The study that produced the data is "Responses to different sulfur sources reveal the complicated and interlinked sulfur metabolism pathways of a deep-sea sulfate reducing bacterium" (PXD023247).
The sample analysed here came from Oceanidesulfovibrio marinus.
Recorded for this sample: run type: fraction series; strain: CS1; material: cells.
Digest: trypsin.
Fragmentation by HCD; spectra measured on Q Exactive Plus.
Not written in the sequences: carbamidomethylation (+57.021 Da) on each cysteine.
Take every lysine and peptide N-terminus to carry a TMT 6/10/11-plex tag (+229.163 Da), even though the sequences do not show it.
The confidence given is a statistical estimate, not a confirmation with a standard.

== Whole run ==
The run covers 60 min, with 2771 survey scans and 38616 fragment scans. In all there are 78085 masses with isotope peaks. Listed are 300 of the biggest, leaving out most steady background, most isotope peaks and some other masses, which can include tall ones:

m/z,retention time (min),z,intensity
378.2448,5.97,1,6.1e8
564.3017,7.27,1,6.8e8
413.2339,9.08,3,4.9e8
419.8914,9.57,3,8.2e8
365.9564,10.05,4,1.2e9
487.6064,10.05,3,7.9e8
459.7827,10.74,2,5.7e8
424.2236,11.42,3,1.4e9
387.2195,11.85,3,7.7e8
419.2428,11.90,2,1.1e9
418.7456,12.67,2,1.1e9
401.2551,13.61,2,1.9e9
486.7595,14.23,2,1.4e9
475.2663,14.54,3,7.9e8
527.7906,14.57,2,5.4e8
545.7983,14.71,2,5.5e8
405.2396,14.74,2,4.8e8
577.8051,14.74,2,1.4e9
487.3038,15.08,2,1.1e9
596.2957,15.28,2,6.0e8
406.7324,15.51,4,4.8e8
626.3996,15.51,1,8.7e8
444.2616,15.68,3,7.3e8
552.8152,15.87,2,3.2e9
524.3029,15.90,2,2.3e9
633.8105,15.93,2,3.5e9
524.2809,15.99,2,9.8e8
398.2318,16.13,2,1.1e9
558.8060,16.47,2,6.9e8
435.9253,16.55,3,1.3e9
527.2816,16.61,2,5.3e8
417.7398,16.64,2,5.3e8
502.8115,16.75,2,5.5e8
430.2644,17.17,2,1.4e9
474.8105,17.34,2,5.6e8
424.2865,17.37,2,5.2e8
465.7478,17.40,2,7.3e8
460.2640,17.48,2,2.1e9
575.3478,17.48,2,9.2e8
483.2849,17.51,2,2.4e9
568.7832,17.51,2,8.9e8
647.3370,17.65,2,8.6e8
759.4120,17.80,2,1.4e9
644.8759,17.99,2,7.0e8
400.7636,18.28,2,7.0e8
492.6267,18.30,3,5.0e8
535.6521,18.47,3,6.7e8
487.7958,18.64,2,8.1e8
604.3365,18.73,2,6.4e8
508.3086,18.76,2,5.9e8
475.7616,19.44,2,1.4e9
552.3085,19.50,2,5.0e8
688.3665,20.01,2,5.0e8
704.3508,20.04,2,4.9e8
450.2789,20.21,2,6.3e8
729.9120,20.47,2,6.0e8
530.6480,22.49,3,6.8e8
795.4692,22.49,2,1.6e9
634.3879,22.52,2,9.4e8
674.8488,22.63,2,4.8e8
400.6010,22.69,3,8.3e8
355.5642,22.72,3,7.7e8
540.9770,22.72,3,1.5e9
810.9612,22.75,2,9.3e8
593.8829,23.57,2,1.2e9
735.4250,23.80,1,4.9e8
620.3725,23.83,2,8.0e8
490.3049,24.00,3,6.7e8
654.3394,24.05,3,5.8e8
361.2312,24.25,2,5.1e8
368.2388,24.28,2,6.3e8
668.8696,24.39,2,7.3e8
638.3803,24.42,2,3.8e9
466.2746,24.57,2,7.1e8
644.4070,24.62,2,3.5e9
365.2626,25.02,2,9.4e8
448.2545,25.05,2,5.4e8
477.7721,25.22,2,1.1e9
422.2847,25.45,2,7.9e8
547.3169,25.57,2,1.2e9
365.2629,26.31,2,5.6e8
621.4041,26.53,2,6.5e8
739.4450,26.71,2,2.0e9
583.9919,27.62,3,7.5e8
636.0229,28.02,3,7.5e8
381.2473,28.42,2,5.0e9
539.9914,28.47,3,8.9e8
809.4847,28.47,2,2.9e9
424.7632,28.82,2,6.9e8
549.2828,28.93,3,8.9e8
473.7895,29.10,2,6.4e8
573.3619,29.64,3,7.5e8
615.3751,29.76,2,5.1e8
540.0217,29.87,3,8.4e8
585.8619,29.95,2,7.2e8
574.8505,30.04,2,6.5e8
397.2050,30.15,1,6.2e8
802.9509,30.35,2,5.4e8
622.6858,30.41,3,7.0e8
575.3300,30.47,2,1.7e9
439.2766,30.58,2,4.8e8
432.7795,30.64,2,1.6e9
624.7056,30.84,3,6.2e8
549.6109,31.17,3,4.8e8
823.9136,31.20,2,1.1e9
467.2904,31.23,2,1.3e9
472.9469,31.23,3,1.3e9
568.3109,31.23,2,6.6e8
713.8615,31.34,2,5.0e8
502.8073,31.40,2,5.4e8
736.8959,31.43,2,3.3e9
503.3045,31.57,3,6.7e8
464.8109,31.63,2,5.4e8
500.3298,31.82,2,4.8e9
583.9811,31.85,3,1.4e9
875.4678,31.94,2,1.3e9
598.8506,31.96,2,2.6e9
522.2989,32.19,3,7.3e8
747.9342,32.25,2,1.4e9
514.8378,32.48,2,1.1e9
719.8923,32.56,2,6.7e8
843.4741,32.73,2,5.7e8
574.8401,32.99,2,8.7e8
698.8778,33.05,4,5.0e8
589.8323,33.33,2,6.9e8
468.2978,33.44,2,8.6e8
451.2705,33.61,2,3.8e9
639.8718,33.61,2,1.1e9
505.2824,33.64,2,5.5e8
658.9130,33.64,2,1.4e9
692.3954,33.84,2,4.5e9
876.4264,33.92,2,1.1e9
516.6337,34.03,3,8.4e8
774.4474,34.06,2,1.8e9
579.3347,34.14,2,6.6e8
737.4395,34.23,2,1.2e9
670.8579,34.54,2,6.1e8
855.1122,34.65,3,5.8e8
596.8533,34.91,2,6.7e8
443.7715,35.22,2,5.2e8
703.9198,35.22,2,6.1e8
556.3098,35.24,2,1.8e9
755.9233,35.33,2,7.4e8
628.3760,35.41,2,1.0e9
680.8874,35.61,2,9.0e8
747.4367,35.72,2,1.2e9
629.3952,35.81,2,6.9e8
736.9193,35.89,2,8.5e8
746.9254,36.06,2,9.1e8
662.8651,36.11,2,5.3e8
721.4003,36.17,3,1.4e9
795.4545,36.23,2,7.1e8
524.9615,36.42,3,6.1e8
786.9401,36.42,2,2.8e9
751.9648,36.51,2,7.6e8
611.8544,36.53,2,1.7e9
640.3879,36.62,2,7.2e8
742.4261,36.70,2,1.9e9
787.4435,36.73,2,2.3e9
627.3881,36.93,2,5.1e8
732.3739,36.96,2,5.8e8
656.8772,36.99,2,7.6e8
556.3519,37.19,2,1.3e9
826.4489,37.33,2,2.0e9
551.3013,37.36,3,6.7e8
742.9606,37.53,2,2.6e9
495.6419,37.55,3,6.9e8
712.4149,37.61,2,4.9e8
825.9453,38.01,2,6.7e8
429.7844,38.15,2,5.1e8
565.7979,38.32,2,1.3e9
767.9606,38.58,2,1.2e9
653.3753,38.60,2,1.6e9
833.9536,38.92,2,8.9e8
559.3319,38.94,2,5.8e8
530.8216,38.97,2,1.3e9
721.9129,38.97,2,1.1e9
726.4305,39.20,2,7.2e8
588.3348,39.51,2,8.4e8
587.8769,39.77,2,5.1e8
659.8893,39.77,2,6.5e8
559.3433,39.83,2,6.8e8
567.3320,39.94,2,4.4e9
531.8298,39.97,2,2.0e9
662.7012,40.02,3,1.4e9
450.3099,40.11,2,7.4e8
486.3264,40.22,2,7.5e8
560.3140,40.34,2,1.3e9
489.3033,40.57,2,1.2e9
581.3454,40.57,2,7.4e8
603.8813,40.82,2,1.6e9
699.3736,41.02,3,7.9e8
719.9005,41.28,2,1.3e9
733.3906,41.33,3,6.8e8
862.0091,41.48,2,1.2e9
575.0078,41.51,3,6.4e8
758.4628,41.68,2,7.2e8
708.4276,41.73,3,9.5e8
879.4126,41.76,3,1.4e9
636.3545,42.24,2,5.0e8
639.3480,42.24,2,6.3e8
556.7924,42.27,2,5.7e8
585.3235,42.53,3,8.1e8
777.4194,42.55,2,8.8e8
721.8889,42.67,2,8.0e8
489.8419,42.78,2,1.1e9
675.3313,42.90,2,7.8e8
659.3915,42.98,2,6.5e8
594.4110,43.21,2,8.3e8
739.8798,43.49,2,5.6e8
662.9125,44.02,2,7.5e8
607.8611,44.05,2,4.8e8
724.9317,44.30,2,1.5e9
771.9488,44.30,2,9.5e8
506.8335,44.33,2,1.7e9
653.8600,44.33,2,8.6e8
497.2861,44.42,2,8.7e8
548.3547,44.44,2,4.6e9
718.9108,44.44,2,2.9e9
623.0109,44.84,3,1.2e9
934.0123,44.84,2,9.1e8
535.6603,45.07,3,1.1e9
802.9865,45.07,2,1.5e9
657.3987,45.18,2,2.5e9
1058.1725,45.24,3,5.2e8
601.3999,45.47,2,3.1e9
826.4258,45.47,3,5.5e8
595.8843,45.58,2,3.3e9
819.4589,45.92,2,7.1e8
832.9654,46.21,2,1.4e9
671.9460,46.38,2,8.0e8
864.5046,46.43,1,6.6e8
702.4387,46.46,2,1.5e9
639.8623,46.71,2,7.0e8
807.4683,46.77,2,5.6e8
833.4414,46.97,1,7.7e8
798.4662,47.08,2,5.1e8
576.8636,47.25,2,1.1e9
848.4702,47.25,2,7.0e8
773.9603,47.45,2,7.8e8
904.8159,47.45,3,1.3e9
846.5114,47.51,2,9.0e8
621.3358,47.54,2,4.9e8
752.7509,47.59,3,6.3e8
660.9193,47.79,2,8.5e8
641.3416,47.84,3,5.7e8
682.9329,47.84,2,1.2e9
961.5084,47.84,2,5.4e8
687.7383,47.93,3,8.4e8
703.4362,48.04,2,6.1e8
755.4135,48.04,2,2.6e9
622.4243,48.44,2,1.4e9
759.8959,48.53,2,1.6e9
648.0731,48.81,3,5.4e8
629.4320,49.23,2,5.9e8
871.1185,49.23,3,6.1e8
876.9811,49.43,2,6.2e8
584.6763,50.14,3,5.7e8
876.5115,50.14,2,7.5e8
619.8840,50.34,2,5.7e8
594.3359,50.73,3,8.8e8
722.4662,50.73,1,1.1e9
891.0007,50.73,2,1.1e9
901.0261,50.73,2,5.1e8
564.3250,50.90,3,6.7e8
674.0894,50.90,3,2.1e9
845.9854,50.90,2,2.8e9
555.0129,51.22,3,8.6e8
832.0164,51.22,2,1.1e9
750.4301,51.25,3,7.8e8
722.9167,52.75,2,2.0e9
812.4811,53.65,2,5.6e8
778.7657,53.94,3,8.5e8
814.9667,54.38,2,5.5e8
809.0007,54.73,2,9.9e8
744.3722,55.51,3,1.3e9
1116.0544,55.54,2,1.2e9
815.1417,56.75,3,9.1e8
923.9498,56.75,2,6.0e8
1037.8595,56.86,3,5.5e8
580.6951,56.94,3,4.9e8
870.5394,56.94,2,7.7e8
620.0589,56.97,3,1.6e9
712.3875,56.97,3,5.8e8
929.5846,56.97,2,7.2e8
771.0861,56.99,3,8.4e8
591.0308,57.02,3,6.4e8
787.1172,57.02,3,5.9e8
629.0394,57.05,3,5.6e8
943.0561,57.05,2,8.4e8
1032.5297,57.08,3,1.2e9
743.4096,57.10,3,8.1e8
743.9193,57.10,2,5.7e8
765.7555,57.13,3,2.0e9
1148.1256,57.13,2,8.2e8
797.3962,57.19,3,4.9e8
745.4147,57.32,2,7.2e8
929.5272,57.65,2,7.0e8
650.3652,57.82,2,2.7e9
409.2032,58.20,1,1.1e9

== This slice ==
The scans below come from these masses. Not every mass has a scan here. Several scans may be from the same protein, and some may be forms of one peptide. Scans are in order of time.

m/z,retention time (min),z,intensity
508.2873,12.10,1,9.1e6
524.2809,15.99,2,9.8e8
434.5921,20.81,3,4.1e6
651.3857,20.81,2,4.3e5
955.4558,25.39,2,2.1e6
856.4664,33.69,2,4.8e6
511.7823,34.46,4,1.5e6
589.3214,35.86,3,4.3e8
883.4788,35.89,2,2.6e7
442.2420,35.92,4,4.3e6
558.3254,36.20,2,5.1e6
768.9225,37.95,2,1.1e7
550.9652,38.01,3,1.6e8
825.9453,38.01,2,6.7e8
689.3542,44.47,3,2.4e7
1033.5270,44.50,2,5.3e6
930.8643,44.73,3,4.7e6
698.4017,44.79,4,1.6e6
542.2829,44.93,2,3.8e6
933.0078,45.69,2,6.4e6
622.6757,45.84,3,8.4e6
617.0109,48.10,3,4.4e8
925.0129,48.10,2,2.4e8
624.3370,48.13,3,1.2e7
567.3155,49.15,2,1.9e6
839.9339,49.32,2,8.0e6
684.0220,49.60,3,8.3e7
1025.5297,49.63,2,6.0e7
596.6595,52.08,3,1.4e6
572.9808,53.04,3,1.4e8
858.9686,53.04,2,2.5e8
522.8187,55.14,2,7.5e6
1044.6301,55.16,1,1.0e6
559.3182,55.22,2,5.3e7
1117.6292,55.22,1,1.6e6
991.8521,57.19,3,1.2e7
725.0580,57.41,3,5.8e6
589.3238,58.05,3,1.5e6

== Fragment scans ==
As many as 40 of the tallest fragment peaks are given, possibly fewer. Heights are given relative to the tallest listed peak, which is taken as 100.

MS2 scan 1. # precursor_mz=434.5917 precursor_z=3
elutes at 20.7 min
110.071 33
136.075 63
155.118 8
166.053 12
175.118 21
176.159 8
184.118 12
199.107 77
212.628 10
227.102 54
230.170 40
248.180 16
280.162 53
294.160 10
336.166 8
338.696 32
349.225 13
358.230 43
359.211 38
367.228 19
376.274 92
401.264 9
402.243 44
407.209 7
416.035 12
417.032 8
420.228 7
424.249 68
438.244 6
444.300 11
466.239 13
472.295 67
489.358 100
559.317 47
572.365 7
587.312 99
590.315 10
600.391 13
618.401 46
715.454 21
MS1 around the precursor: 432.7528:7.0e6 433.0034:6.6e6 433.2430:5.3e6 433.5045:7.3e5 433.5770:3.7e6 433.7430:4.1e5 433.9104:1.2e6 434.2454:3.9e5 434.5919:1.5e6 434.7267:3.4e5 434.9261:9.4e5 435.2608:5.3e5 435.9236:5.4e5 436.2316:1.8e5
ID: HGYPELK 99%
From: Hydroxylamine reductase (priS, A0ABX6NGL5)
Assigned peaks:
y2 489.358
b3 587.312
y1 376.274
PE-CO internal 199.107
b2 424.249
Y immonium 136.075
PE internal 227.102
a3 559.317
y3 618.401
y4^2 358.230
tag ion 230.170
H immonium 110.071
y4 715.454
b1 367.228
y3-H2O 600.391
y4-H2O^2 349.225
b1^2 184.118
b2^2 212.628
b3^2 294.160
b5^2 407.209

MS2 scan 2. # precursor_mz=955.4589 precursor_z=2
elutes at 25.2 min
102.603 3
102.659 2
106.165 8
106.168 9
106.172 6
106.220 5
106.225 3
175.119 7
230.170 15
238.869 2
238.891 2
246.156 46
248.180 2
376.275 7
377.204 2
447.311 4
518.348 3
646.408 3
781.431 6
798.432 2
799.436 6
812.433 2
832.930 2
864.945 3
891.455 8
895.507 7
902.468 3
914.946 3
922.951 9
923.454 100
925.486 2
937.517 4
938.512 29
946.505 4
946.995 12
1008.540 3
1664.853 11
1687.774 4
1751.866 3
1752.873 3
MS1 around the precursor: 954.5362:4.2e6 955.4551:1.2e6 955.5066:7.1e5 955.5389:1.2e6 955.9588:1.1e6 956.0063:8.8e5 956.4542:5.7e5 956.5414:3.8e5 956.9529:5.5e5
ID: M(+15.99)FCYQCEQAAK 90%
From: Hydroxylamine reductase (priS, A0ABX6NGL5)
Assigned peaks:
prec-CH4SO^2 923.454
tag ion 230.170
y1 376.275
y2 447.311
y4 646.408
y3 518.348
b1 377.204

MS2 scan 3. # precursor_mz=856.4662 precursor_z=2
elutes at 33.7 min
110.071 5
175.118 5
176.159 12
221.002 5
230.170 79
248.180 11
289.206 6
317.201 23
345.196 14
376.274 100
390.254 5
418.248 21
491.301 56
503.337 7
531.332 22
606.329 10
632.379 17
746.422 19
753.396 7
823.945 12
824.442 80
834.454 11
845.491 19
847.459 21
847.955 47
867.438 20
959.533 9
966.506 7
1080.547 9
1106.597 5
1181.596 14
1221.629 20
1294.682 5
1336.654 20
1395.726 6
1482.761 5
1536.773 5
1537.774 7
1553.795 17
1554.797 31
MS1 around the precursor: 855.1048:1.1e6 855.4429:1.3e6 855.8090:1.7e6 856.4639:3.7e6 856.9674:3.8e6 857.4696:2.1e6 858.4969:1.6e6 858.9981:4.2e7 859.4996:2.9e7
ID: STLTNVNFDDK 99%
From: Hydroxylamine reductase (priS, A0ABX6NGL5)
Assigned peaks:
y1 376.274
tag ion 230.170
y2 491.301
prec-NH3^2 847.955
b1 317.201
b3 531.332
b2 418.248
prec-H2O^2 847.459
b10 1336.654
y5 867.438
b9 1221.629
b5 746.422
b6 845.491
b4 632.379
y8 1181.596
y3 606.329
y7 1080.547
b7 959.533
y4 753.396
a3 503.337
y6 966.506
a1 289.206
y10 1395.726
a2 390.254
y9 1294.682
b8 1106.597

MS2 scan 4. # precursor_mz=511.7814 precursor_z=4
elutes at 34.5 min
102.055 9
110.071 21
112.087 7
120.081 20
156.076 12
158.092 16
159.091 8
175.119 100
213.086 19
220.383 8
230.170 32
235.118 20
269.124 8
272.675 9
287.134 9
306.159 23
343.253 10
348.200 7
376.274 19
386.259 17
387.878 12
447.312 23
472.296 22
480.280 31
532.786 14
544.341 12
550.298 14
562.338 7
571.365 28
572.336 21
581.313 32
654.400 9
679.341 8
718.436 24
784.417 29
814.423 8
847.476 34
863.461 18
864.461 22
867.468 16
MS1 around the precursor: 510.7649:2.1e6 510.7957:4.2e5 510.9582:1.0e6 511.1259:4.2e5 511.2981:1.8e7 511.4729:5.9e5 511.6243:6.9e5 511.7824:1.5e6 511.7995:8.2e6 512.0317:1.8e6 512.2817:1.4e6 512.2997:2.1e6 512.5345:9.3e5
ID: VGWPDVPHIDHDAK 99%
From: Hydroxylamine reductase (priS, A0ABX6NGL5)
Assigned peaks:
tag ion 230.170
y8^2 581.313
b5 784.417
y2 447.312
b3 572.336
H immonium 110.071
y1 376.274
b2 386.259
y7^2 532.786
b8-H2O^2 550.298
y8^3 387.878
a3 544.341
y5 814.423
W immonium 159.091
y3 562.338
PHI internal 348.200

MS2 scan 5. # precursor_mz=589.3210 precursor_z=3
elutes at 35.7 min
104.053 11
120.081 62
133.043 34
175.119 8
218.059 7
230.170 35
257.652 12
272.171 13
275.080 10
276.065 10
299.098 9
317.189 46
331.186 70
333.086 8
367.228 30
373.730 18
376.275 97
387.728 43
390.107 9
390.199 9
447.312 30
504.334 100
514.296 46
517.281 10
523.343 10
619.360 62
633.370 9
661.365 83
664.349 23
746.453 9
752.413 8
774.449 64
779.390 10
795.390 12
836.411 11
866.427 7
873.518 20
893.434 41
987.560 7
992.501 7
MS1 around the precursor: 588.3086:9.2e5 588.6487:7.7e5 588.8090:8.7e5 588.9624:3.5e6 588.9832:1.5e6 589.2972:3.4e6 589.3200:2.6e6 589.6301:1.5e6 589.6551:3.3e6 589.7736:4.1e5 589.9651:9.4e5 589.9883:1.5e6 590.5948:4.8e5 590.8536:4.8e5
ID: HFFLVGGCDGAK 99%
From: Hydroxylamine reductase (priS, A0ABX6NGL5)
Assigned peaks:
y3 504.334
y1 376.275
b3 661.365
b3^2 331.186
b4 774.449
F immonium 120.081
y4 619.360
b2 514.296
b4^2 387.728
y7 893.434
tag ion 230.170
C(cam) immonium 133.043
b1 367.228
y2 447.312
b5 873.518
b2^2 257.652
y6 836.411
CD internal 276.065
GGC internal 275.080
y5 779.390
a3 633.370
y5^2 390.199
a4 746.453
GGCD internal 390.107
GCD internal 333.086
GC internal 218.059
b7 987.560
y8 992.501

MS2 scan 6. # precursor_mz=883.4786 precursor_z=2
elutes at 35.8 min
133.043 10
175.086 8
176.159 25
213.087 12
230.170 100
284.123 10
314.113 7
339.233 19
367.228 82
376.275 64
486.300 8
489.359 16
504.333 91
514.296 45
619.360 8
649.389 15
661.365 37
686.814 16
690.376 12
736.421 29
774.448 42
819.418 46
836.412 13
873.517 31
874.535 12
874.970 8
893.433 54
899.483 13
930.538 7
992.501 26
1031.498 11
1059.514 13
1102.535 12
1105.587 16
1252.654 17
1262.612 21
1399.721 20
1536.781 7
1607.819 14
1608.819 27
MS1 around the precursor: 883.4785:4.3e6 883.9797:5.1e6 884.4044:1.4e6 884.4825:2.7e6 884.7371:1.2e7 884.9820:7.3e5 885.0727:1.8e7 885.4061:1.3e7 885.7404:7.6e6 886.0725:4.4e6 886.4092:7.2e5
The same neutral mass as scan 5, in a different charge state and at about the same time. Recurring here: that scan's b4, b5, y1, y3, y4, y6, y7 and y8.
ID: HFFLVGGCDGAK 99%
From: Hydroxylamine reductase (priS, A0ABX6NGL5)
Assigned peaks:
tag ion 230.170
y3 504.333
b1 367.228
y1 376.275
y7 893.433
b2 514.296
b4 774.448
b3 661.365
b5 873.517
y8 992.501
b9 1262.612
y11 1399.721
a1 339.233
y10 1252.654
y9 1105.587
y6 836.412
C(cam) immonium 133.043
y4 619.360
a2 486.300
b6 930.538

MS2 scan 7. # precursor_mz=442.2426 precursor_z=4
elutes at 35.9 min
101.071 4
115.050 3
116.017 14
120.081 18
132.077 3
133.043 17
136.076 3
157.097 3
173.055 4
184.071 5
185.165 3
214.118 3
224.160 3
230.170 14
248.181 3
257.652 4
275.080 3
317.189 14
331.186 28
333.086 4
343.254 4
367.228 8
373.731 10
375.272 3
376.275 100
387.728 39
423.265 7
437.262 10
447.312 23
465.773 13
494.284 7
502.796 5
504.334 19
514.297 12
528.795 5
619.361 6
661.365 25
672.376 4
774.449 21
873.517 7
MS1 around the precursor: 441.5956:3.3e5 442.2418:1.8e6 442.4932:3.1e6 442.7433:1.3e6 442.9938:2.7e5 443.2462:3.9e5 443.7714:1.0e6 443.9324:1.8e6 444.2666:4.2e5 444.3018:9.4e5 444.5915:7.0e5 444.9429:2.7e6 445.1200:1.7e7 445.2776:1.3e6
Same neutral mass as scan 5, in a different charge state and at about the same time. The peaks in common include scan 5's b3^2, b4, b4^2, b5, y1, y2, y3 and y4.
ID: HFFLVGGCDGAK 99%
From: Hydroxylamine reductase (priS, A0ABX6NGL5)
Assigned peaks:
y1 376.275
b4^2 387.728
b3^2 331.186
b3 661.365
y2 447.312
b4 774.449
y3 504.334
F immonium 120.081
C(cam) immonium 133.043
tag ion 230.170
b6^2 465.773
b2 514.297
b5^2 437.262
b1 367.228
b7^2 494.284
b5 873.517
y4 619.361
DG internal 173.055
GCD internal 333.086
b2^2 257.652
y2^2 224.160
GG internal 115.050
VGG internal 214.118
GGC internal 275.080
VG internal 157.097

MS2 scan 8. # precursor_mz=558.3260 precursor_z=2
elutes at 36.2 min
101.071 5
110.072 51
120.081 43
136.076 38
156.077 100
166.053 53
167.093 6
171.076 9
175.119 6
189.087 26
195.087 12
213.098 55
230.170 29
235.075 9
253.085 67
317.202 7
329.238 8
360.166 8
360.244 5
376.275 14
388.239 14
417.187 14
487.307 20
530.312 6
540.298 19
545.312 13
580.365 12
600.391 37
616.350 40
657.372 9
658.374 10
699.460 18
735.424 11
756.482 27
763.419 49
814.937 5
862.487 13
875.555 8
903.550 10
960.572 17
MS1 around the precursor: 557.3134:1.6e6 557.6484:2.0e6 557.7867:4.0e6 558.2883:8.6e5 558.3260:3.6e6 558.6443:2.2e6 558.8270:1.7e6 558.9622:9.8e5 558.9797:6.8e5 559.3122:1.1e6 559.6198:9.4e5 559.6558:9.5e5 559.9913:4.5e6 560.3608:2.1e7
ID: GTVLVGFGH 99%
From: Hydroxylamine reductase (priS, A0ABX6NGL5)
Assigned peaks:
y1 156.077
y2 213.098
H immonium 110.072
F immonium 120.081
b4 600.391
tag ion 230.170
b6 756.482
b3 487.307
b5 699.460
b8 960.572
b2 388.239
y4 417.187
y2-H2O 195.087
b7 903.550
a7 875.555
y3 360.166
a2 360.244

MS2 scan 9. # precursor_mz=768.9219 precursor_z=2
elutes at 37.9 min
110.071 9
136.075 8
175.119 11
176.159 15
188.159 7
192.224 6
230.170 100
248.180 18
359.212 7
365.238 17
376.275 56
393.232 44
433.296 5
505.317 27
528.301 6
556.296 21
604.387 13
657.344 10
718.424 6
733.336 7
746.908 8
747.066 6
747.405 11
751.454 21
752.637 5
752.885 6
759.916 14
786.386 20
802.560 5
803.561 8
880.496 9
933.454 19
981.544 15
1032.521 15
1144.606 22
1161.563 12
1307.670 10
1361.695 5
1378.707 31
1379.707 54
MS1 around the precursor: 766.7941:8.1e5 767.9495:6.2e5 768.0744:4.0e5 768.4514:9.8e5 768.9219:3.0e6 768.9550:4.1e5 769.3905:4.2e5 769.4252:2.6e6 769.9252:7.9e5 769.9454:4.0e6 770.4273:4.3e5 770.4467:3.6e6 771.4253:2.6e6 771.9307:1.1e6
ID: YYTEFVEK 99%
From: Hydroxylamine reductase (priS, A0ABX6NGL5)
Assigned peaks:
tag ion 230.170
y1 376.275
b1 393.232
y2 505.317
y7 1144.606
b2 556.296
y4 751.454
b4 786.386
b5 933.454
a1 365.238
y6 981.544
b6 1032.521
prec-H2O^2 759.916
y3 604.387
b7 1161.563
b3 657.344
y5 880.496
Y immonium 136.075
a2 528.301

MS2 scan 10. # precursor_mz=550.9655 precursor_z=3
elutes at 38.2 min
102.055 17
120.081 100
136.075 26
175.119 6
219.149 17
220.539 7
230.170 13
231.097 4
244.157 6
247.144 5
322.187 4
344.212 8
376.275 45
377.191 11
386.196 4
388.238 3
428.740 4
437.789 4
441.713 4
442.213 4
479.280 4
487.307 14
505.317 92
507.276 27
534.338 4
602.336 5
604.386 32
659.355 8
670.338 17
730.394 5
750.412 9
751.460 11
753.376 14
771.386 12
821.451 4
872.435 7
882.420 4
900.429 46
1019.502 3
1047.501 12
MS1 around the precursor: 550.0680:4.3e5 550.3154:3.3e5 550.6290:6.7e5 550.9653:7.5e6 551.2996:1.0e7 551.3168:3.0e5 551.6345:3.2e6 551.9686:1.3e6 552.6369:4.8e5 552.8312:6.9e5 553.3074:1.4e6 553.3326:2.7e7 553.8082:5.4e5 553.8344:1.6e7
Relative to scan 9, the neutral mass is about 114.05 Da heavier. Shared peaks include scan 9's y1, y2, y3 and y4. Moved by the same mass: that scan's b1 to 507.276 (b2 here), b2 to 670.338 (b3 here), b3 to 771.386 (b4 here), b4 to 900.429 (b5 here), b5 to 1047.501 (b6 here).
ID: NYYTEFVEK 99%
From: Hydroxylamine reductase (priS, A0ABX6NGL5)
Assigned peaks:
F immonium 120.081
y2 505.317
b5 900.429
y1 376.275
y3 604.386
b2 507.276
Y immonium 136.075
E immonium 102.055
FV-CO internal 219.149
b3 670.338
b4-H2O 753.376
y2-H2O 487.307
tag ion 230.170
b4 771.386
b6 1047.501
y4 751.460
b1 344.212
a5 872.435
y2-H2O^2 244.157
FV internal 247.144
b5-H2O 882.420
TE internal 231.097
a2 479.280
a6 1019.502
Apparently also in the isolation window: SAVDGATASELVFR (3+, m/z 551.30): y1 175.119, y2 322.187, b2 388.238, y4 534.338, b4 602.336, b5 659.355, b6 730.394, y6 750.412, y7 821.451

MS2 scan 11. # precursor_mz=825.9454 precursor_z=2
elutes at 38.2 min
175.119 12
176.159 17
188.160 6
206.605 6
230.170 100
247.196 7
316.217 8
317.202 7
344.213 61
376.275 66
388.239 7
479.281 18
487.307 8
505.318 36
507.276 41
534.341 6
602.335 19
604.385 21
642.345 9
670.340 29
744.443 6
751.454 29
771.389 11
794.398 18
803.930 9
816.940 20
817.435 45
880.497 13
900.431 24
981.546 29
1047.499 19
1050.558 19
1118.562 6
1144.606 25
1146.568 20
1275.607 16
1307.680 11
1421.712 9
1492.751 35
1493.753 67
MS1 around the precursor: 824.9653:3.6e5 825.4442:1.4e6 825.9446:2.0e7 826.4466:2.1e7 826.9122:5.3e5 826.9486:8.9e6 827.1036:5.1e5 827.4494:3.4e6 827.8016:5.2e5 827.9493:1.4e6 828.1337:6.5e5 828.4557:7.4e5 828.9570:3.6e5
Same neutral mass as scan 10, in a different charge state and at about the same time. Recurring here: that scan's b3, b4, b5, b6, y1, y2, y3 and y4.
ID: NYYTEFVEK 99%
From: Hydroxylamine reductase (priS, A0ABX6NGL5)
Assigned peaks:
tag ion 230.170
y1 376.275
b1 344.213
prec-NH3^2 817.435
b2 507.276
y2 505.318
y4 751.454
y6 981.546
b3 670.340
y7 1144.606
b5 900.431
y3 604.385
prec-H2O^2 816.940
b7 1146.568
b6 1047.499
a2 479.281
b8 1275.607
y5 880.497
b4 771.389
y8 1307.680
a3 642.345
a1 316.217
y2-H2O 487.307

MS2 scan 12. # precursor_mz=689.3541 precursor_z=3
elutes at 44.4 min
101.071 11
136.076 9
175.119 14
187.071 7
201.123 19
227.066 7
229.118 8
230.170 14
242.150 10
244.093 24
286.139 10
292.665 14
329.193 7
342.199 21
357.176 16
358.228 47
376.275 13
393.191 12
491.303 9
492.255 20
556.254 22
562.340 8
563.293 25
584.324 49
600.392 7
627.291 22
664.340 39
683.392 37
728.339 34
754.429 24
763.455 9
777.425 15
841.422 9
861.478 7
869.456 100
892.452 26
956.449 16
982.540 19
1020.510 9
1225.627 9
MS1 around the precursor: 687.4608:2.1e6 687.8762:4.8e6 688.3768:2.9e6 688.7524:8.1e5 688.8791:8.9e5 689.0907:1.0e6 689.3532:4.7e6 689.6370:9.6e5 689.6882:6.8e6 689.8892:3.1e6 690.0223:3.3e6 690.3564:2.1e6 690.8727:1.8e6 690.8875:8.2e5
ID: QPEVADLQDLTAYAM(+15.99)R 99%
From: Hydroxylamine reductase (priS, A0ABX6NGL5)
Assigned peaks:
b6 869.456
b3 584.324
b1 358.228
y6-CH4SO 664.340
b4 683.392
y6 728.339
y8-CH4SO 892.452
y5-CH4SO 563.293
QD internal 244.093
b5 754.429
y5 627.291
y4 556.254
y4-CH4SO 492.255
b7 982.540
EV-CO internal 201.123
y8 956.449
DLQ internal 357.176
y7-CH4SO 777.425
y1 175.119
tag ion 230.170
y3 393.191
Q immonium 101.071
LQ internal 242.150
VAD internal 286.139
y9-CH4SO 1020.510
y7 841.422
b9 1225.627
Y immonium 136.076
EV internal 229.118
AD internal 187.071
y3-CH4SO 329.193

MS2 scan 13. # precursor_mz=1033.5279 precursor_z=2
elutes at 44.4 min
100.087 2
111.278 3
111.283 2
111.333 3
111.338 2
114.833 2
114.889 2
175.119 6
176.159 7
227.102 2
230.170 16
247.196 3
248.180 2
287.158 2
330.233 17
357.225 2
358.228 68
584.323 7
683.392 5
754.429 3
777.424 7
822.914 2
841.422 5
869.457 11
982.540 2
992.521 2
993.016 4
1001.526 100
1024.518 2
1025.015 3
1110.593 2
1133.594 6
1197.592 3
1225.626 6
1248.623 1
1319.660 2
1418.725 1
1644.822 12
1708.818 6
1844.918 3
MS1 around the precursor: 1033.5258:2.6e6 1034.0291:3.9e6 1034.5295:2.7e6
Same neutral mass as scan 12, at another charge and at about the same time. Recurring here: that scan's b3, b4, b5, b6, b7, b9, y1 and y7.
ID: QPEVADLQDLTAYAM(+15.99)R 99%
From: Hydroxylamine reductase (priS, A0ABX6NGL5)
Assigned peaks:
prec-CH4SO^2 1001.526
b1 358.228
a1 330.233
tag ion 230.170
y15-CH4SO 1644.822
b6 869.457
y7-CH4SO 777.424
b3 584.323
y1 175.119
y15 1708.818
y10-CH4SO 1133.594
b9 1225.626
b4 683.392
y7 841.422
y10 1197.592
prec-NH3^2 1025.015
b5 754.429
PE internal 227.102
y12-CH4SO 1319.660
prec-H2O^2 1024.518
b7 982.540
b8 1110.593
y11-CH4SO 1248.623
y13-CH4SO 1418.725

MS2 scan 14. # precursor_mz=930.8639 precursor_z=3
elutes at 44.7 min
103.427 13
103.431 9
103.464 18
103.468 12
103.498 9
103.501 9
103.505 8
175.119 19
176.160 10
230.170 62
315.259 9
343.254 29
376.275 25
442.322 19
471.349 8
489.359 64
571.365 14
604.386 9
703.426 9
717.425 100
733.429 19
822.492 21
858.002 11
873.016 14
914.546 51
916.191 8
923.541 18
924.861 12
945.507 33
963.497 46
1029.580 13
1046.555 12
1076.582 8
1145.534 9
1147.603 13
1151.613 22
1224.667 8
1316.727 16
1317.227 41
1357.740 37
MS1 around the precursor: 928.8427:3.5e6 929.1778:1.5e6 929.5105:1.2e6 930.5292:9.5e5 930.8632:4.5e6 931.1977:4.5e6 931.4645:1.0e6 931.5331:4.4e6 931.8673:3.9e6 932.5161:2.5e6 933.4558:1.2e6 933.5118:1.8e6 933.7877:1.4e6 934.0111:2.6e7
ID: LVENYDIKPITTPDEDLK 99%
From: Hydroxylamine reductase (priS, A0ABX6NGL5)
Assigned peaks:
b8^2 717.425
y2 489.359
tag ion 230.170
y12^2 914.546
b6 963.497
y10 1357.740
y6 945.507
b1 343.254
y1 376.275
b16^2 1151.613
b10^2 822.492
y4 733.429
b2 442.322
b12^2 923.541
b3 571.365
b11^2 873.016
b14^2 1029.580
y8 1147.603
prec-H2O^3 924.861
y7 1046.555
y11^2 858.002
y3 604.386
a1 315.259
b7 1076.582
y2-H2O 471.349
y17^2 1224.667

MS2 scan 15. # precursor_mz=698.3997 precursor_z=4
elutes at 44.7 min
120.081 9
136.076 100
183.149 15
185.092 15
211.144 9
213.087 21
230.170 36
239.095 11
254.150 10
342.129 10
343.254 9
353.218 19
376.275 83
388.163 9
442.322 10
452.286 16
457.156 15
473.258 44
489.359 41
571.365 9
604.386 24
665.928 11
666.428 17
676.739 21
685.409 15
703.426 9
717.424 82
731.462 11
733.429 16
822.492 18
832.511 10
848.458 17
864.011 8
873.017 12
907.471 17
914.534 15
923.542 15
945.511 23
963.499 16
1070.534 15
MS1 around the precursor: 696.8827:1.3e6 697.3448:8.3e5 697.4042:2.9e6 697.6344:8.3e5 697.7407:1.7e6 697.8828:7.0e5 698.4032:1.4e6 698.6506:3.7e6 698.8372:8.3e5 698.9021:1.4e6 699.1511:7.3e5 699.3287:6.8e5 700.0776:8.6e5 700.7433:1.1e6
The same neutral mass as scan 14, in a different charge state and at about the same time. Recurring here: scan 14's b10^2, b11^2, b12^2, y1, y2, y3, y4 and y6.
ID: LVENYDIKPITTPDEDLK 99%
From: Hydroxylamine reductase (priS, A0ABX6NGL5)
Assigned peaks:
Y immonium 136.076
y1 376.275
b8^2 717.424
y6^2 473.258
y2 489.359
tag ion 230.170
y3 604.386
y6 945.511
PD internal 213.087
b10^2 822.492
y4 733.429
b6 963.499
PD-CO internal 185.092
b12^2 923.542
PI-CO internal 183.149
b4 685.409
PDED internal 457.156
b11^2 873.017
PDE internal 342.129
b2 442.322
PI internal 211.144
b3 571.365
b1 343.254
b11-H2O^2 864.011

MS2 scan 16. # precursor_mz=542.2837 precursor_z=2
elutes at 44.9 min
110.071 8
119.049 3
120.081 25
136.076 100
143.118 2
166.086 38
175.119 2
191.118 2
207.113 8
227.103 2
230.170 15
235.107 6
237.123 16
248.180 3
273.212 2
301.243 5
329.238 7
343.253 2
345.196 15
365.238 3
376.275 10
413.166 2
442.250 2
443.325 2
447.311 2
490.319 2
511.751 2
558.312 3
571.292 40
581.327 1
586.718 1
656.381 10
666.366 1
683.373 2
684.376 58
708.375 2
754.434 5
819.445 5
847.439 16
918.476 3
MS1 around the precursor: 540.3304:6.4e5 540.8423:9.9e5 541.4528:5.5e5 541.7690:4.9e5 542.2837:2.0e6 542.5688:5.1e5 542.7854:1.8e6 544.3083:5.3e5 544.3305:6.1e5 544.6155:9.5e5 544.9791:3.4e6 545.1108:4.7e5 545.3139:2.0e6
ID: DPEIYAF 99%
From: Hydroxylamine reductase (priS, A0ABX6NGL5)
Assigned peaks:
Y immonium 136.076
b4 684.376
b3 571.292
y1 166.086
F immonium 120.081
y2 237.123
b5 847.439
b1 345.196
tag ion 230.170
a4 656.381
YA-CO internal 207.113
YA internal 235.107
a5 819.445
b6 918.476
PE internal 227.103
b2 442.250
b4-H2O 666.366

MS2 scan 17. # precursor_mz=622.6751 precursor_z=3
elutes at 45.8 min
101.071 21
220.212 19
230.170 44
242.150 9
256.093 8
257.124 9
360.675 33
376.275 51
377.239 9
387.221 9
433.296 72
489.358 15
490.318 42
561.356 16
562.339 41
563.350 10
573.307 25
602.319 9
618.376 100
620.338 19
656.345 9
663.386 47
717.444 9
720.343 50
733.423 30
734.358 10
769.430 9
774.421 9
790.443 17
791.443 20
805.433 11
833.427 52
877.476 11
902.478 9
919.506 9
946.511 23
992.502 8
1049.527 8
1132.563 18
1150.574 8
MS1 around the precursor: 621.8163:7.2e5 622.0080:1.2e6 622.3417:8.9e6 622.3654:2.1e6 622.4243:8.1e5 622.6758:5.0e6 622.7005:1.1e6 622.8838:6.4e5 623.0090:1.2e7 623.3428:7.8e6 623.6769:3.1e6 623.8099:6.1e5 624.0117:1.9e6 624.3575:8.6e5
ID: DLDM(+15.99)LLQQTEGK selected as M+1 99%
From: Hydroxylamine reductase (priS, A0ABX6NGL5)
Assigned peaks:
y2 433.296
b5 833.427
y1 376.275
b4 720.343
y4 663.386
tag ion 230.170
y3 562.339
b3 573.307
b6 946.511
Q immonium 101.071
y5 791.443
a5 805.433
y6 919.506
y6-NH3 902.478
y5-H2O^2 387.221
y5-NH3 774.421
b4-CH4SO 656.345
QQ internal 257.124
b5-CH4SO 769.430
LQ internal 242.150

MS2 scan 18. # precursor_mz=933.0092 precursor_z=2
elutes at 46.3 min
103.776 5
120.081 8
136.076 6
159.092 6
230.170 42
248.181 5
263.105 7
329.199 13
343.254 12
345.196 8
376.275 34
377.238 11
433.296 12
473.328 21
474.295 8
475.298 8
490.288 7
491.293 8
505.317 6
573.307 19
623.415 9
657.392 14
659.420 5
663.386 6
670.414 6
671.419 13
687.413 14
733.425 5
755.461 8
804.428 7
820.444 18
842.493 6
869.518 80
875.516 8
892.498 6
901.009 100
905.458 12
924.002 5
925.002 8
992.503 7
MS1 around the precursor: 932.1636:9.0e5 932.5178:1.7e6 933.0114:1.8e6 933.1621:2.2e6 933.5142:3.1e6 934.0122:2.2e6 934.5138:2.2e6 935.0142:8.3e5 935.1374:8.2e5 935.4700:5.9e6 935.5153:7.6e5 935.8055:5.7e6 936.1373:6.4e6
ID: DLDM(+15.99)LLQQTEGK 90%
From: Hydroxylamine reductase (priS, A0ABX6NGL5)
Assigned peaks:
prec-CH4SO^2 901.009
tag ion 230.170
y1 376.275
b3 573.307
y2 433.296
b1 345.196
y4 663.386
prec-H2O^2 924.002

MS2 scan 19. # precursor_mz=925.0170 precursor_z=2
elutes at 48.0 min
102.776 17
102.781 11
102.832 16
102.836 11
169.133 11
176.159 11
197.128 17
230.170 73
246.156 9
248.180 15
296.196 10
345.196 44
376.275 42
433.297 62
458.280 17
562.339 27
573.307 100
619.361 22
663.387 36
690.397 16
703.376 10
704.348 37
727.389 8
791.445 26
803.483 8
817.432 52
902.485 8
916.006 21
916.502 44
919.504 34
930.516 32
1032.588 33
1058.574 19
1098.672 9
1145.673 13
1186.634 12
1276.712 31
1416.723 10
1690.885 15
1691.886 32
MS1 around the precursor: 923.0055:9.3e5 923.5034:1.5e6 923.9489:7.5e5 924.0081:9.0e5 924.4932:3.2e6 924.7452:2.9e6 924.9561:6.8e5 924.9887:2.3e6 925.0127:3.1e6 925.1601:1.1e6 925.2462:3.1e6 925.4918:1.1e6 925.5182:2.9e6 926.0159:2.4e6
Relative to scan 18, this peptide measures about 15.98 Da lighter. Shared peaks include scan 18's b1, b3, y1, y2 and y4.
ID: DLDMLLQQTEGK 90%
From: Hydroxylamine reductase (priS, A0ABX6NGL5)
Assigned peaks:
b3 573.307
tag ion 230.170
y2 433.297
b5 817.432
b1 345.196
prec-NH3^2 916.502
y1 376.275
b4 704.348
y4 663.387
y6 919.504
y7 1032.588
b6 930.516
y9 1276.712
y3 562.339
y5 791.445
prec-H2O^2 916.006
b7 1058.574
b2 458.280
y8 1145.673
b8 1186.634
b10 1416.723
y6-NH3 902.485

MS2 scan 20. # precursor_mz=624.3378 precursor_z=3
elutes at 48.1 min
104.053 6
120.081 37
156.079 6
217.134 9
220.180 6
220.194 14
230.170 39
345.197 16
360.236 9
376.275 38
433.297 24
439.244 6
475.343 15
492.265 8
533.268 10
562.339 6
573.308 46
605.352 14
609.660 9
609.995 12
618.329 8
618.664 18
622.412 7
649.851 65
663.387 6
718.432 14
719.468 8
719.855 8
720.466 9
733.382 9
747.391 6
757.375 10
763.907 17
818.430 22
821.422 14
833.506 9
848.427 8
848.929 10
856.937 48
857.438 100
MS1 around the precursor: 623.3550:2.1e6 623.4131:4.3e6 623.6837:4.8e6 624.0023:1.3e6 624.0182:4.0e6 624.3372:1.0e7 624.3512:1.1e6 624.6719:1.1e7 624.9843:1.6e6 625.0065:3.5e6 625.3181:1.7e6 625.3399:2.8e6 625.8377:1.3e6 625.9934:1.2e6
ID: none found

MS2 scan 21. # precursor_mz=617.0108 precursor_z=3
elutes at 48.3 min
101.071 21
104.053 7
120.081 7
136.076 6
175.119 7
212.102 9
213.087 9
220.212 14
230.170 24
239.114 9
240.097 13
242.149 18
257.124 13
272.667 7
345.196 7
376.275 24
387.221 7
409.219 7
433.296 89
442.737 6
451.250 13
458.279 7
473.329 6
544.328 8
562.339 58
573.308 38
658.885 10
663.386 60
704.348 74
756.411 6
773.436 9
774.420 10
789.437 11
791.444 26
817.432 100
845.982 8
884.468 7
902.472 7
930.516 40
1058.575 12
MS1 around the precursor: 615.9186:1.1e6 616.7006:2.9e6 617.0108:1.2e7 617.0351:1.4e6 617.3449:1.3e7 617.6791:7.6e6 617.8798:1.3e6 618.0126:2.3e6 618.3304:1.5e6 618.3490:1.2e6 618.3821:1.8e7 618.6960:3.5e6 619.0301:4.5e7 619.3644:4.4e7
Same neutral mass as scan 19, in a different charge state and at about the same time. The peaks in common include scan 19's b5, b6, b7, y1, y2, y3, y4 and y5.
ID: DLDMLLQQTEGK 99%
From: Hydroxylamine reductase (priS, A0ABX6NGL5)
Assigned peaks:
b5 817.432
y2 433.296
b4 704.348
y4 663.386
y3 562.339
b6 930.516
b3 573.308
y5 791.444
tag ion 230.170
y1 376.275
Q immonium 101.071
LQ internal 242.149
QQ internal 257.124
y6-H2O^2 451.250
b7 1058.575
a5 789.437
y5-NH3 774.420
y5-H2O 773.436
y3-H2O 544.328
y6-NH3 902.472
y3-H2O^2 272.667
b1 345.196
M immonium 104.053
y5-H2O^2 387.221
b2 458.279

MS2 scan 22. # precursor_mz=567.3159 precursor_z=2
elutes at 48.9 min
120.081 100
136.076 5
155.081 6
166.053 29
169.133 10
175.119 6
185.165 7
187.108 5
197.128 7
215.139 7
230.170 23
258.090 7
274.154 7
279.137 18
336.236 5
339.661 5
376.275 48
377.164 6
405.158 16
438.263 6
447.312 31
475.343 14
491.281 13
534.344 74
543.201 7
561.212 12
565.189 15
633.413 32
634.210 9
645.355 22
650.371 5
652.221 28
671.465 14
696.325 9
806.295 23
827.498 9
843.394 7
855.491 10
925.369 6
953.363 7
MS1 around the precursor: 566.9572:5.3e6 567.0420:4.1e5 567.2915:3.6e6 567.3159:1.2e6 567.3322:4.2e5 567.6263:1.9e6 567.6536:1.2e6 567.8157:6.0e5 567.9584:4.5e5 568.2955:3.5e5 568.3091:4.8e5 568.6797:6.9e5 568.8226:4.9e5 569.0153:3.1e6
ID: NFPGPILM(+15.99) 98%
From: Hydroxylamine reductase (priS, A0ABX6NGL5)
Assigned peaks:
F immonium 120.081
y1 166.053
tag ion 230.170
b4 645.355
y2 279.137
b2 491.281
b6 855.491
a6 827.498
y2-CH4SO 215.139

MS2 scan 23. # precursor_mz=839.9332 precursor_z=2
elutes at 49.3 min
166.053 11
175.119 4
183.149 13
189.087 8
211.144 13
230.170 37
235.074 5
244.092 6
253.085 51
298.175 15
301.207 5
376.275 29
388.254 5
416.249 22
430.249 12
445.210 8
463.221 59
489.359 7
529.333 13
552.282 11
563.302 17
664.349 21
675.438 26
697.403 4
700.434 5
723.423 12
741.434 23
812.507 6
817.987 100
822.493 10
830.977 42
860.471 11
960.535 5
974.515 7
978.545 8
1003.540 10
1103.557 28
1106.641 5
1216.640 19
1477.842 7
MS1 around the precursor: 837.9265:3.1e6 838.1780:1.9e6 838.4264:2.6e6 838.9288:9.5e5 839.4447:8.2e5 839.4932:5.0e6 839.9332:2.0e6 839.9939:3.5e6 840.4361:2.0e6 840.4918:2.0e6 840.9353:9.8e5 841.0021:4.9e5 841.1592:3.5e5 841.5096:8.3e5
ID: AFDTPVNELPLSM(+15.99) 99%
From: Hydroxylamine reductase (priS, A0ABX6NGL5)
Assigned peaks:
y4 463.221
y2 253.085
tag ion 230.170
b8 1103.557
b4 664.349
b9 1216.640
b3 563.302
TPV internal 298.175
b6 860.471
y1 166.053
y4-H2O 445.210
y2-CH4SO 189.087
b7 974.515
y2-H2O 235.074
b1 301.207

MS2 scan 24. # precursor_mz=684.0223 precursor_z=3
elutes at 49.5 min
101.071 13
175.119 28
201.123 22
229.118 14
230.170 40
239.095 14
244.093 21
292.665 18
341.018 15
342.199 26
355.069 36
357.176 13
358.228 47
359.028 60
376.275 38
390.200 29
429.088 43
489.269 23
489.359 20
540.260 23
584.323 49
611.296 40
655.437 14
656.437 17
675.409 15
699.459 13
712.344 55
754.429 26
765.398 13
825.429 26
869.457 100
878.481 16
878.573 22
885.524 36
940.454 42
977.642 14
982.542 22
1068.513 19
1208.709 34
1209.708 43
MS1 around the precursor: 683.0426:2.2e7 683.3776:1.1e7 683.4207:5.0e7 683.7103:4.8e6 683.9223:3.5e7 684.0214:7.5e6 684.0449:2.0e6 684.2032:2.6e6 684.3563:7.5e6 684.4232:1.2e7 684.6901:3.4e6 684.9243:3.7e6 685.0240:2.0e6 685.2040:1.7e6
Against scan 12, the neutral mass is about 16.00 Da lighter. Shared peaks include scan 12's b1, b3, b5, b6, b7 and y1. Moved by the same mass: that scan's y4 to 540.260, y5 to 611.296, y6 to 712.344, y7 to 825.429, y8 to 940.454.
ID: QPEVADLQDLTAYAMR 99%
From: Hydroxylamine reductase (priS, A0ABX6NGL5)
Assigned peaks:
b6 869.457
y6 712.344
b3 584.323
b1 358.228
y8 940.454
tag ion 230.170
y5 611.296
y1 175.119
b5 754.429
y7 825.429
y4 540.260
b7 982.542
EV-CO internal 201.123
QD internal 244.093
y9 1068.513
EV internal 229.118
DLQ internal 357.176
Q immonium 101.071

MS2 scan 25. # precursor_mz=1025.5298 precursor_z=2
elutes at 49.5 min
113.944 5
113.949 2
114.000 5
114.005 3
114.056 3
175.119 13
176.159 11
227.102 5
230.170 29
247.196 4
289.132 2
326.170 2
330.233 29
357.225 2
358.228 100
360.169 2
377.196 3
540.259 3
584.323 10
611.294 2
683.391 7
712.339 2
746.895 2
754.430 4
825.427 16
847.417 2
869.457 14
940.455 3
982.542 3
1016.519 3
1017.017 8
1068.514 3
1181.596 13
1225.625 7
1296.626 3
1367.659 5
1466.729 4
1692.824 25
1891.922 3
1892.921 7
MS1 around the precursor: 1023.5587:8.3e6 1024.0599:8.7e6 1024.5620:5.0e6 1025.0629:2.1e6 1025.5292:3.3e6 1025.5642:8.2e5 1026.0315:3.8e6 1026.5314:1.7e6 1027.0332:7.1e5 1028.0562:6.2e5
The same neutral mass as scan 24, at another charge and at about the same time. Recurring here: scan 24's b7, y1, y4, y5, y6, y7, y8 and y9.
ID: QPEVADLQDLTAYAMR 99%
From: Hydroxylamine reductase (priS, A0ABX6NGL5)
Assigned peaks:
b1 358.228
a1 330.233
tag ion 230.170
y15 1692.824
y7 825.427
b6 869.457
y10 1181.596
y1 175.119
b3 584.323
prec-NH3^2 1017.017
b9 1225.625
b4 683.391
y12 1367.659
PE internal 227.102
b5 754.430
y13 1466.729
y11 1296.626
y3 377.196
prec-H2O^2 1016.519
y8 940.455
y9 1068.514
y4 540.259
b7 982.542
PEV internal 326.170
y6 712.339
y3-NH3 360.169
y2-NH3 289.132
y5 611.294

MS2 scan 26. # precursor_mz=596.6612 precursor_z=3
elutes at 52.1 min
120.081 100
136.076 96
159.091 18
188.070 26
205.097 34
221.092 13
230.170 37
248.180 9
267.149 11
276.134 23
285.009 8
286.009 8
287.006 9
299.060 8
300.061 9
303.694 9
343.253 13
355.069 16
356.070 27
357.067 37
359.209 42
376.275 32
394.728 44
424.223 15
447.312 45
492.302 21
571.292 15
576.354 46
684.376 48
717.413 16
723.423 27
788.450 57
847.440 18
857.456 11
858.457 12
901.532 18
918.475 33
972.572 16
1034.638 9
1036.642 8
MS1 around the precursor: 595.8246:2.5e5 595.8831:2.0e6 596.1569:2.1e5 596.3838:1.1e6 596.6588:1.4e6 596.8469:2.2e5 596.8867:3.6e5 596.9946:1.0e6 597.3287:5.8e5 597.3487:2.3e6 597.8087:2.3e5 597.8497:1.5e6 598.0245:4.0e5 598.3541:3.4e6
Compared with scan 16, this peptide measures about 704.41 Da heavier. Recurring here: that scan's b3, b4, b5 and b6.
ID: DPEIYAFFEKA 99%
From: Hydroxylamine reductase (priS, A0ABX6NGL5)
Assigned peaks:
F immonium 120.081
Y immonium 136.076
b4 684.376
y3 576.354
y2 447.312
tag ion 230.170
b6 918.475
y4 723.423
b5 847.440
b3 571.292

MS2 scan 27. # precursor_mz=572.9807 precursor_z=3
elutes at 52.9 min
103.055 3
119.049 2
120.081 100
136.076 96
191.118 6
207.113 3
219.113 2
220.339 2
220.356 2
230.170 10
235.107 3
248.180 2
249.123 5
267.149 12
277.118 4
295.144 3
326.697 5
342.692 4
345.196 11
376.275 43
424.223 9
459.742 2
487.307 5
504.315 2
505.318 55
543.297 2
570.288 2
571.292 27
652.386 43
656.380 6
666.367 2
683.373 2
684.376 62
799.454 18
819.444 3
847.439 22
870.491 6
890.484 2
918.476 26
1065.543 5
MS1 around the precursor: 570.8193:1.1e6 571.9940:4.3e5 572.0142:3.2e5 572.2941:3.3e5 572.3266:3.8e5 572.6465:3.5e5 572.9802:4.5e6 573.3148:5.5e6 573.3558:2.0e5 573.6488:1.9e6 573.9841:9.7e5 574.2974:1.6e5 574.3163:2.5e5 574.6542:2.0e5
Against scan 26, this peptide measures about 71.04 Da lighter. Shared peaks include that scan's b3, b4, b5 and b6. Shifted by that mass: that scan's y2 to 376.275 (y1 here), y3 to 505.318 (y2 here), y4 to 652.386 (y3 here).
ID: DPEIYAFFEK 99%
From: Hydroxylamine reductase (priS, A0ABX6NGL5)
Assigned peaks:
F immonium 120.081
Y immonium 136.076
b4 684.376
y2 505.318
y3 652.386
y1 376.275
b3 571.292
b6 918.476
b5 847.439
y4 799.454
FF-CO internal 267.149
b1 345.196
tag ion 230.170
a4 656.380
AF-CO internal 191.118
y5 870.491
y2-H2O 487.307
b7 1065.543
y3^2 326.697
FE-CO internal 249.123
FE internal 277.118
FF internal 295.144
a5 819.444
YA internal 235.107
YA-CO internal 207.113
a3 543.297
AF internal 219.113
a6 890.484
b4-H2O 666.367

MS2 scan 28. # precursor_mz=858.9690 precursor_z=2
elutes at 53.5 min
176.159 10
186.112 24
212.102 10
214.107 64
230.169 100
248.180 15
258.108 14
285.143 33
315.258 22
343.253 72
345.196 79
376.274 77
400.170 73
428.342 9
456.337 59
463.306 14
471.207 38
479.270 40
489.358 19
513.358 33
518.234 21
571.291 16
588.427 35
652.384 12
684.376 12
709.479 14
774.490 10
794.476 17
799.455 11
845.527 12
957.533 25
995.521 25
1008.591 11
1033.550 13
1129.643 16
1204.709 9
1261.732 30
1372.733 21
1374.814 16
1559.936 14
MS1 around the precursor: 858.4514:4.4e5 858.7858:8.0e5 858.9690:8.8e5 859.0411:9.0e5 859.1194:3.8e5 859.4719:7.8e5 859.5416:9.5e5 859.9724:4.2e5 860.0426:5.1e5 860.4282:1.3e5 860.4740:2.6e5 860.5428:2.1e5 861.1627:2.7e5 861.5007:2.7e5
Same neutral mass as scan 27, at another charge. Recurring here: scan 27's b1, b3, b4, y1, y3 and y4.
ID: DPEIYAFFEK 99%
From: Hydroxylamine reductase (priS, A0ABX6NGL5)
Assigned peaks:
tag ion 230.169
b1 345.196
y1 376.274
y9 1372.733
b3 571.291
y6 1033.550
y3 652.384
b4 684.376
y4 799.455
Apparently also in the isolation window: LIGPVYAADVLK (2+, m/z 859.04): b2 456.337, y2 489.358, b3 513.358, y3 588.427, b5 709.479, y5 774.490, y6 845.527, y7 1008.591, b9 1129.643, y9 1204.709, y10 1261.732, y11 1374.814

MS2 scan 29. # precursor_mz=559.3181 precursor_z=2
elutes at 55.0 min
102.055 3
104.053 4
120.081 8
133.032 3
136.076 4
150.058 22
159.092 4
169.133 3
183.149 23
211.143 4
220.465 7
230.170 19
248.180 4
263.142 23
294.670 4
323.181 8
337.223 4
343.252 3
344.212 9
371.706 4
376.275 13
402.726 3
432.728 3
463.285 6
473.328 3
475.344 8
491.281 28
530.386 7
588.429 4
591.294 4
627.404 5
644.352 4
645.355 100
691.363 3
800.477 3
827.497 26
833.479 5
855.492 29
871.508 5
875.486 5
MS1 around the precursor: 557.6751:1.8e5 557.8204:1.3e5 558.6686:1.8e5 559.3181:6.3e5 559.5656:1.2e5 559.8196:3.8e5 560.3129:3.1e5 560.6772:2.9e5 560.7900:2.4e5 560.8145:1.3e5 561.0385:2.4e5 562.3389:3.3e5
Against scan 22, this peptide measures about 16.00 Da lighter. The peaks in common include scan 22's b2, b4 and b6. Moved by the same mass: that scan's y1 to 150.058, y2 to 263.142.
ID: NFPGPILM 98%
From: Hydroxylamine reductase (priS, A0ABX6NGL5)
Assigned peaks:
b4 645.355
b6 855.492
b2 491.281
a6 827.497
y2 263.142
PI-CO internal 183.149
y1 150.058
tag ion 230.170
b1 344.212
F immonium 120.081
a2 463.285
M immonium 104.053
PI internal 211.143

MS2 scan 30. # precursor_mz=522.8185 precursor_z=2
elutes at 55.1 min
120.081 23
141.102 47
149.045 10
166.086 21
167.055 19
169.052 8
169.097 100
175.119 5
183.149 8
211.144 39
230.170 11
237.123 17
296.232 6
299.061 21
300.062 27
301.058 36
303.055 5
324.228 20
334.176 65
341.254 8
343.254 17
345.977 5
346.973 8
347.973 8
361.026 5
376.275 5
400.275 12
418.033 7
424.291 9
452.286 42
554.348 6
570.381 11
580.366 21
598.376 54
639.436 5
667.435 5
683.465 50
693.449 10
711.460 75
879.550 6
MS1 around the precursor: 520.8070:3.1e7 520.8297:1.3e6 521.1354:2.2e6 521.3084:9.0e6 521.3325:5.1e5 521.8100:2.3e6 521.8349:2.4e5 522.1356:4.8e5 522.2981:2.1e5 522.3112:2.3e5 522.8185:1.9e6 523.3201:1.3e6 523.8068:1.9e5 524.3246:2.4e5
ID: LGPTLPAF 99%
From: Hydroxylamine reductase (priS, A0ABX6NGL5)
Assigned peaks:
b5 711.460
y3 334.176
b4 598.376
a5 683.465
F immonium 120.081
y1 166.086
b4-H2O 580.366
y2 237.123
b1 343.254
b2 400.275
tag ion 230.170
a4 570.381
b5-H2O 693.449
b7 879.550

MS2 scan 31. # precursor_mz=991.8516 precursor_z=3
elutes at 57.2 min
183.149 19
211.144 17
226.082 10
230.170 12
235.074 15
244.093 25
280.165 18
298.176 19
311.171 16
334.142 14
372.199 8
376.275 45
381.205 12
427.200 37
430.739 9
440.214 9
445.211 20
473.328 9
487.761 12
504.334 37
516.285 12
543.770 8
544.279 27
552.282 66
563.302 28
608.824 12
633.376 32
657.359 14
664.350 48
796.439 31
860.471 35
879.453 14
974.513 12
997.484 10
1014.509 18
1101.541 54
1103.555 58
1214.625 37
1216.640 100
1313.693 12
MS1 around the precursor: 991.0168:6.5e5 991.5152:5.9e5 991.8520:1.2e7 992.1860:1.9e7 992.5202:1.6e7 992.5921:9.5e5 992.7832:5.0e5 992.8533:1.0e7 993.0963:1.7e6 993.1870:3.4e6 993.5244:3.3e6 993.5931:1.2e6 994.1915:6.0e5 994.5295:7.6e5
Relative to scan 23, the neutral mass is about 1294.68 Da heavier. Recurring here: scan 23's b3, b4, b6, b7, b8 and b9.
ID: AFDTPVNELPLSM(+15.99)VLSW(+31.99)YEQK 90%
From: Hydroxylamine reductase (priS, A0ABX6NGL5)
Assigned peaks:
b9 1216.640
b8 1103.555
y6 1101.541
b4 664.350
y1 376.275
y7 1214.625
y2 504.334
b6 860.471
y3 633.376
y4 796.439
b3 563.302
PLSM(+15.99)V internal 544.279
NE internal 244.093
PLSM(+15.99) internal 445.211
LP-CO internal 183.149
TPV internal 298.176
y5 1014.509
TPV-H2O internal 280.165
LP internal 211.144
PVN internal 311.171
SM(+15.99) internal 235.074
y12^2 879.453
SM(+15.99)V internal 334.142
PLSM(+15.99)VL internal 657.359
tag ion 230.170
b10 1313.693
b7 974.513
y5-NH3 997.484
NE-H2O internal 226.082
PVNE internal 440.214

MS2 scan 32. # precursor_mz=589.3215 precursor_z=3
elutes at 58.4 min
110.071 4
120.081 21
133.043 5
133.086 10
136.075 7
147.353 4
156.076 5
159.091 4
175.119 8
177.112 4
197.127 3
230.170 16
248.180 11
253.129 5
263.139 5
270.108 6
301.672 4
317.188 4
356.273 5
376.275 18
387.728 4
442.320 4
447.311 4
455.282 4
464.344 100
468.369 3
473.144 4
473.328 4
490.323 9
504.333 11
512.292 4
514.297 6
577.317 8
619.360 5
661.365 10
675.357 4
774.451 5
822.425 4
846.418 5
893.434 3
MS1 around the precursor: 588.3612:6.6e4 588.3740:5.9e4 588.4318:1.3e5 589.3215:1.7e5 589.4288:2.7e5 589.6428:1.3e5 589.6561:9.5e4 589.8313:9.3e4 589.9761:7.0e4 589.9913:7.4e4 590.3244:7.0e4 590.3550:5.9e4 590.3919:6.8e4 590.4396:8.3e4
The same neutral mass as scan 6, at another charge, but 23 min later. The peaks in common include that scan's b2, b3, b4, y1, y3, y4 and y7.
ID: HFFLVGGCDGAK 99%
From: Hydroxylamine reductase (priS, A0ABX6NGL5)
Assigned peaks:
F immonium 120.081
y1 376.275
tag ion 230.170
y3 504.333
b3 661.365
b2 514.297
y4 619.360
C(cam) immonium 133.043
b4 774.451
H immonium 110.071
y2 447.311
y4-NH3^2 301.672
b4^2 387.728
y7 893.434

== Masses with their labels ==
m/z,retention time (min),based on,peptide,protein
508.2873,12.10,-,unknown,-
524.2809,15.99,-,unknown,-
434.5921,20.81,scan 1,HGYPELK,priS
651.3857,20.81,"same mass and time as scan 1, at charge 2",HGYPELK,priS
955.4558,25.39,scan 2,M(+15.99)FCYQCEQAAK,priS
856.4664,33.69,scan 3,STLTNVNFDDK,priS
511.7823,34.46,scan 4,VGWPDVPHIDHDAK,priS
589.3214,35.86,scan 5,HFFLVGGCDGAK,priS
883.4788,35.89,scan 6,HFFLVGGCDGAK,priS
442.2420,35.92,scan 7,HFFLVGGCDGAK,priS
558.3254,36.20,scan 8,GTVLVGFGH,priS
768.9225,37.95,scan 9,YYTEFVEK,priS
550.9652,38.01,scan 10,NYYTEFVEK,priS
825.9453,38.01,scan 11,NYYTEFVEK,priS
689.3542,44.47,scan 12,QPEVADLQDLTAYAM(+15.99)R,priS
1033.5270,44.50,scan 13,QPEVADLQDLTAYAM(+15.99)R,priS
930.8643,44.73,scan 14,LVENYDIKPITTPDEDLK,priS
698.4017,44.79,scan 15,LVENYDIKPITTPDEDLK,priS
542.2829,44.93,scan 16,DPEIYAF,priS
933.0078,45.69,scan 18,DLDM(+15.99)LLQQTEGK,priS
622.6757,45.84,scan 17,DLDM(+15.99)LLQQTEGK selected as M+1,priS
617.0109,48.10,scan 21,DLDMLLQQTEGK,priS
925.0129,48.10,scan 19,DLDMLLQQTEGK,priS
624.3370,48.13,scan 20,unknown,-
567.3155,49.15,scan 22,NFPGPILM(+15.99),priS
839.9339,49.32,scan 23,AFDTPVNELPLSM(+15.99),priS
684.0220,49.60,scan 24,QPEVADLQDLTAYAMR,priS
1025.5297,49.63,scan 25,QPEVADLQDLTAYAMR,priS
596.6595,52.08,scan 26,DPEIYAFFEKA,priS
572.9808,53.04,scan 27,DPEIYAFFEK,priS
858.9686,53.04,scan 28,DPEIYAFFEK,priS
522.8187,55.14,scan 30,LGPTLPAF,priS
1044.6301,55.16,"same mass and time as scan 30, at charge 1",LGPTLPAF,priS
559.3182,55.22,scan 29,NFPGPILM,priS
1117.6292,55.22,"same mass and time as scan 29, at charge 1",NFPGPILM,priS
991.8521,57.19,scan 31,AFDTPVNELPLSM(+15.99)VLSW(+31.99)YEQK,priS
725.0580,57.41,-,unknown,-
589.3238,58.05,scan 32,HFFLVGGCDGAK,priS

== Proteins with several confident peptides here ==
- Scans 1, 2, 3, 4, 5, 6, 7, 8, 9, 10, 11, 12, 13, 14, 15, 16, 17, 18, 19, 21, 22, 23, 24, 25, 26, 27, 28, 29, 30, 31 and 32: 18 peptides of Hydroxylamine reductase (priS, A0ABX6NGL5). These scans cover residues 1-11, 24-39, 68-78, 170-180, 248-259, 273-279, 301-308, 330-343, 368-376, 397-408, 412-420, 473-493, 511-518 and 527-544 of its 551 residues.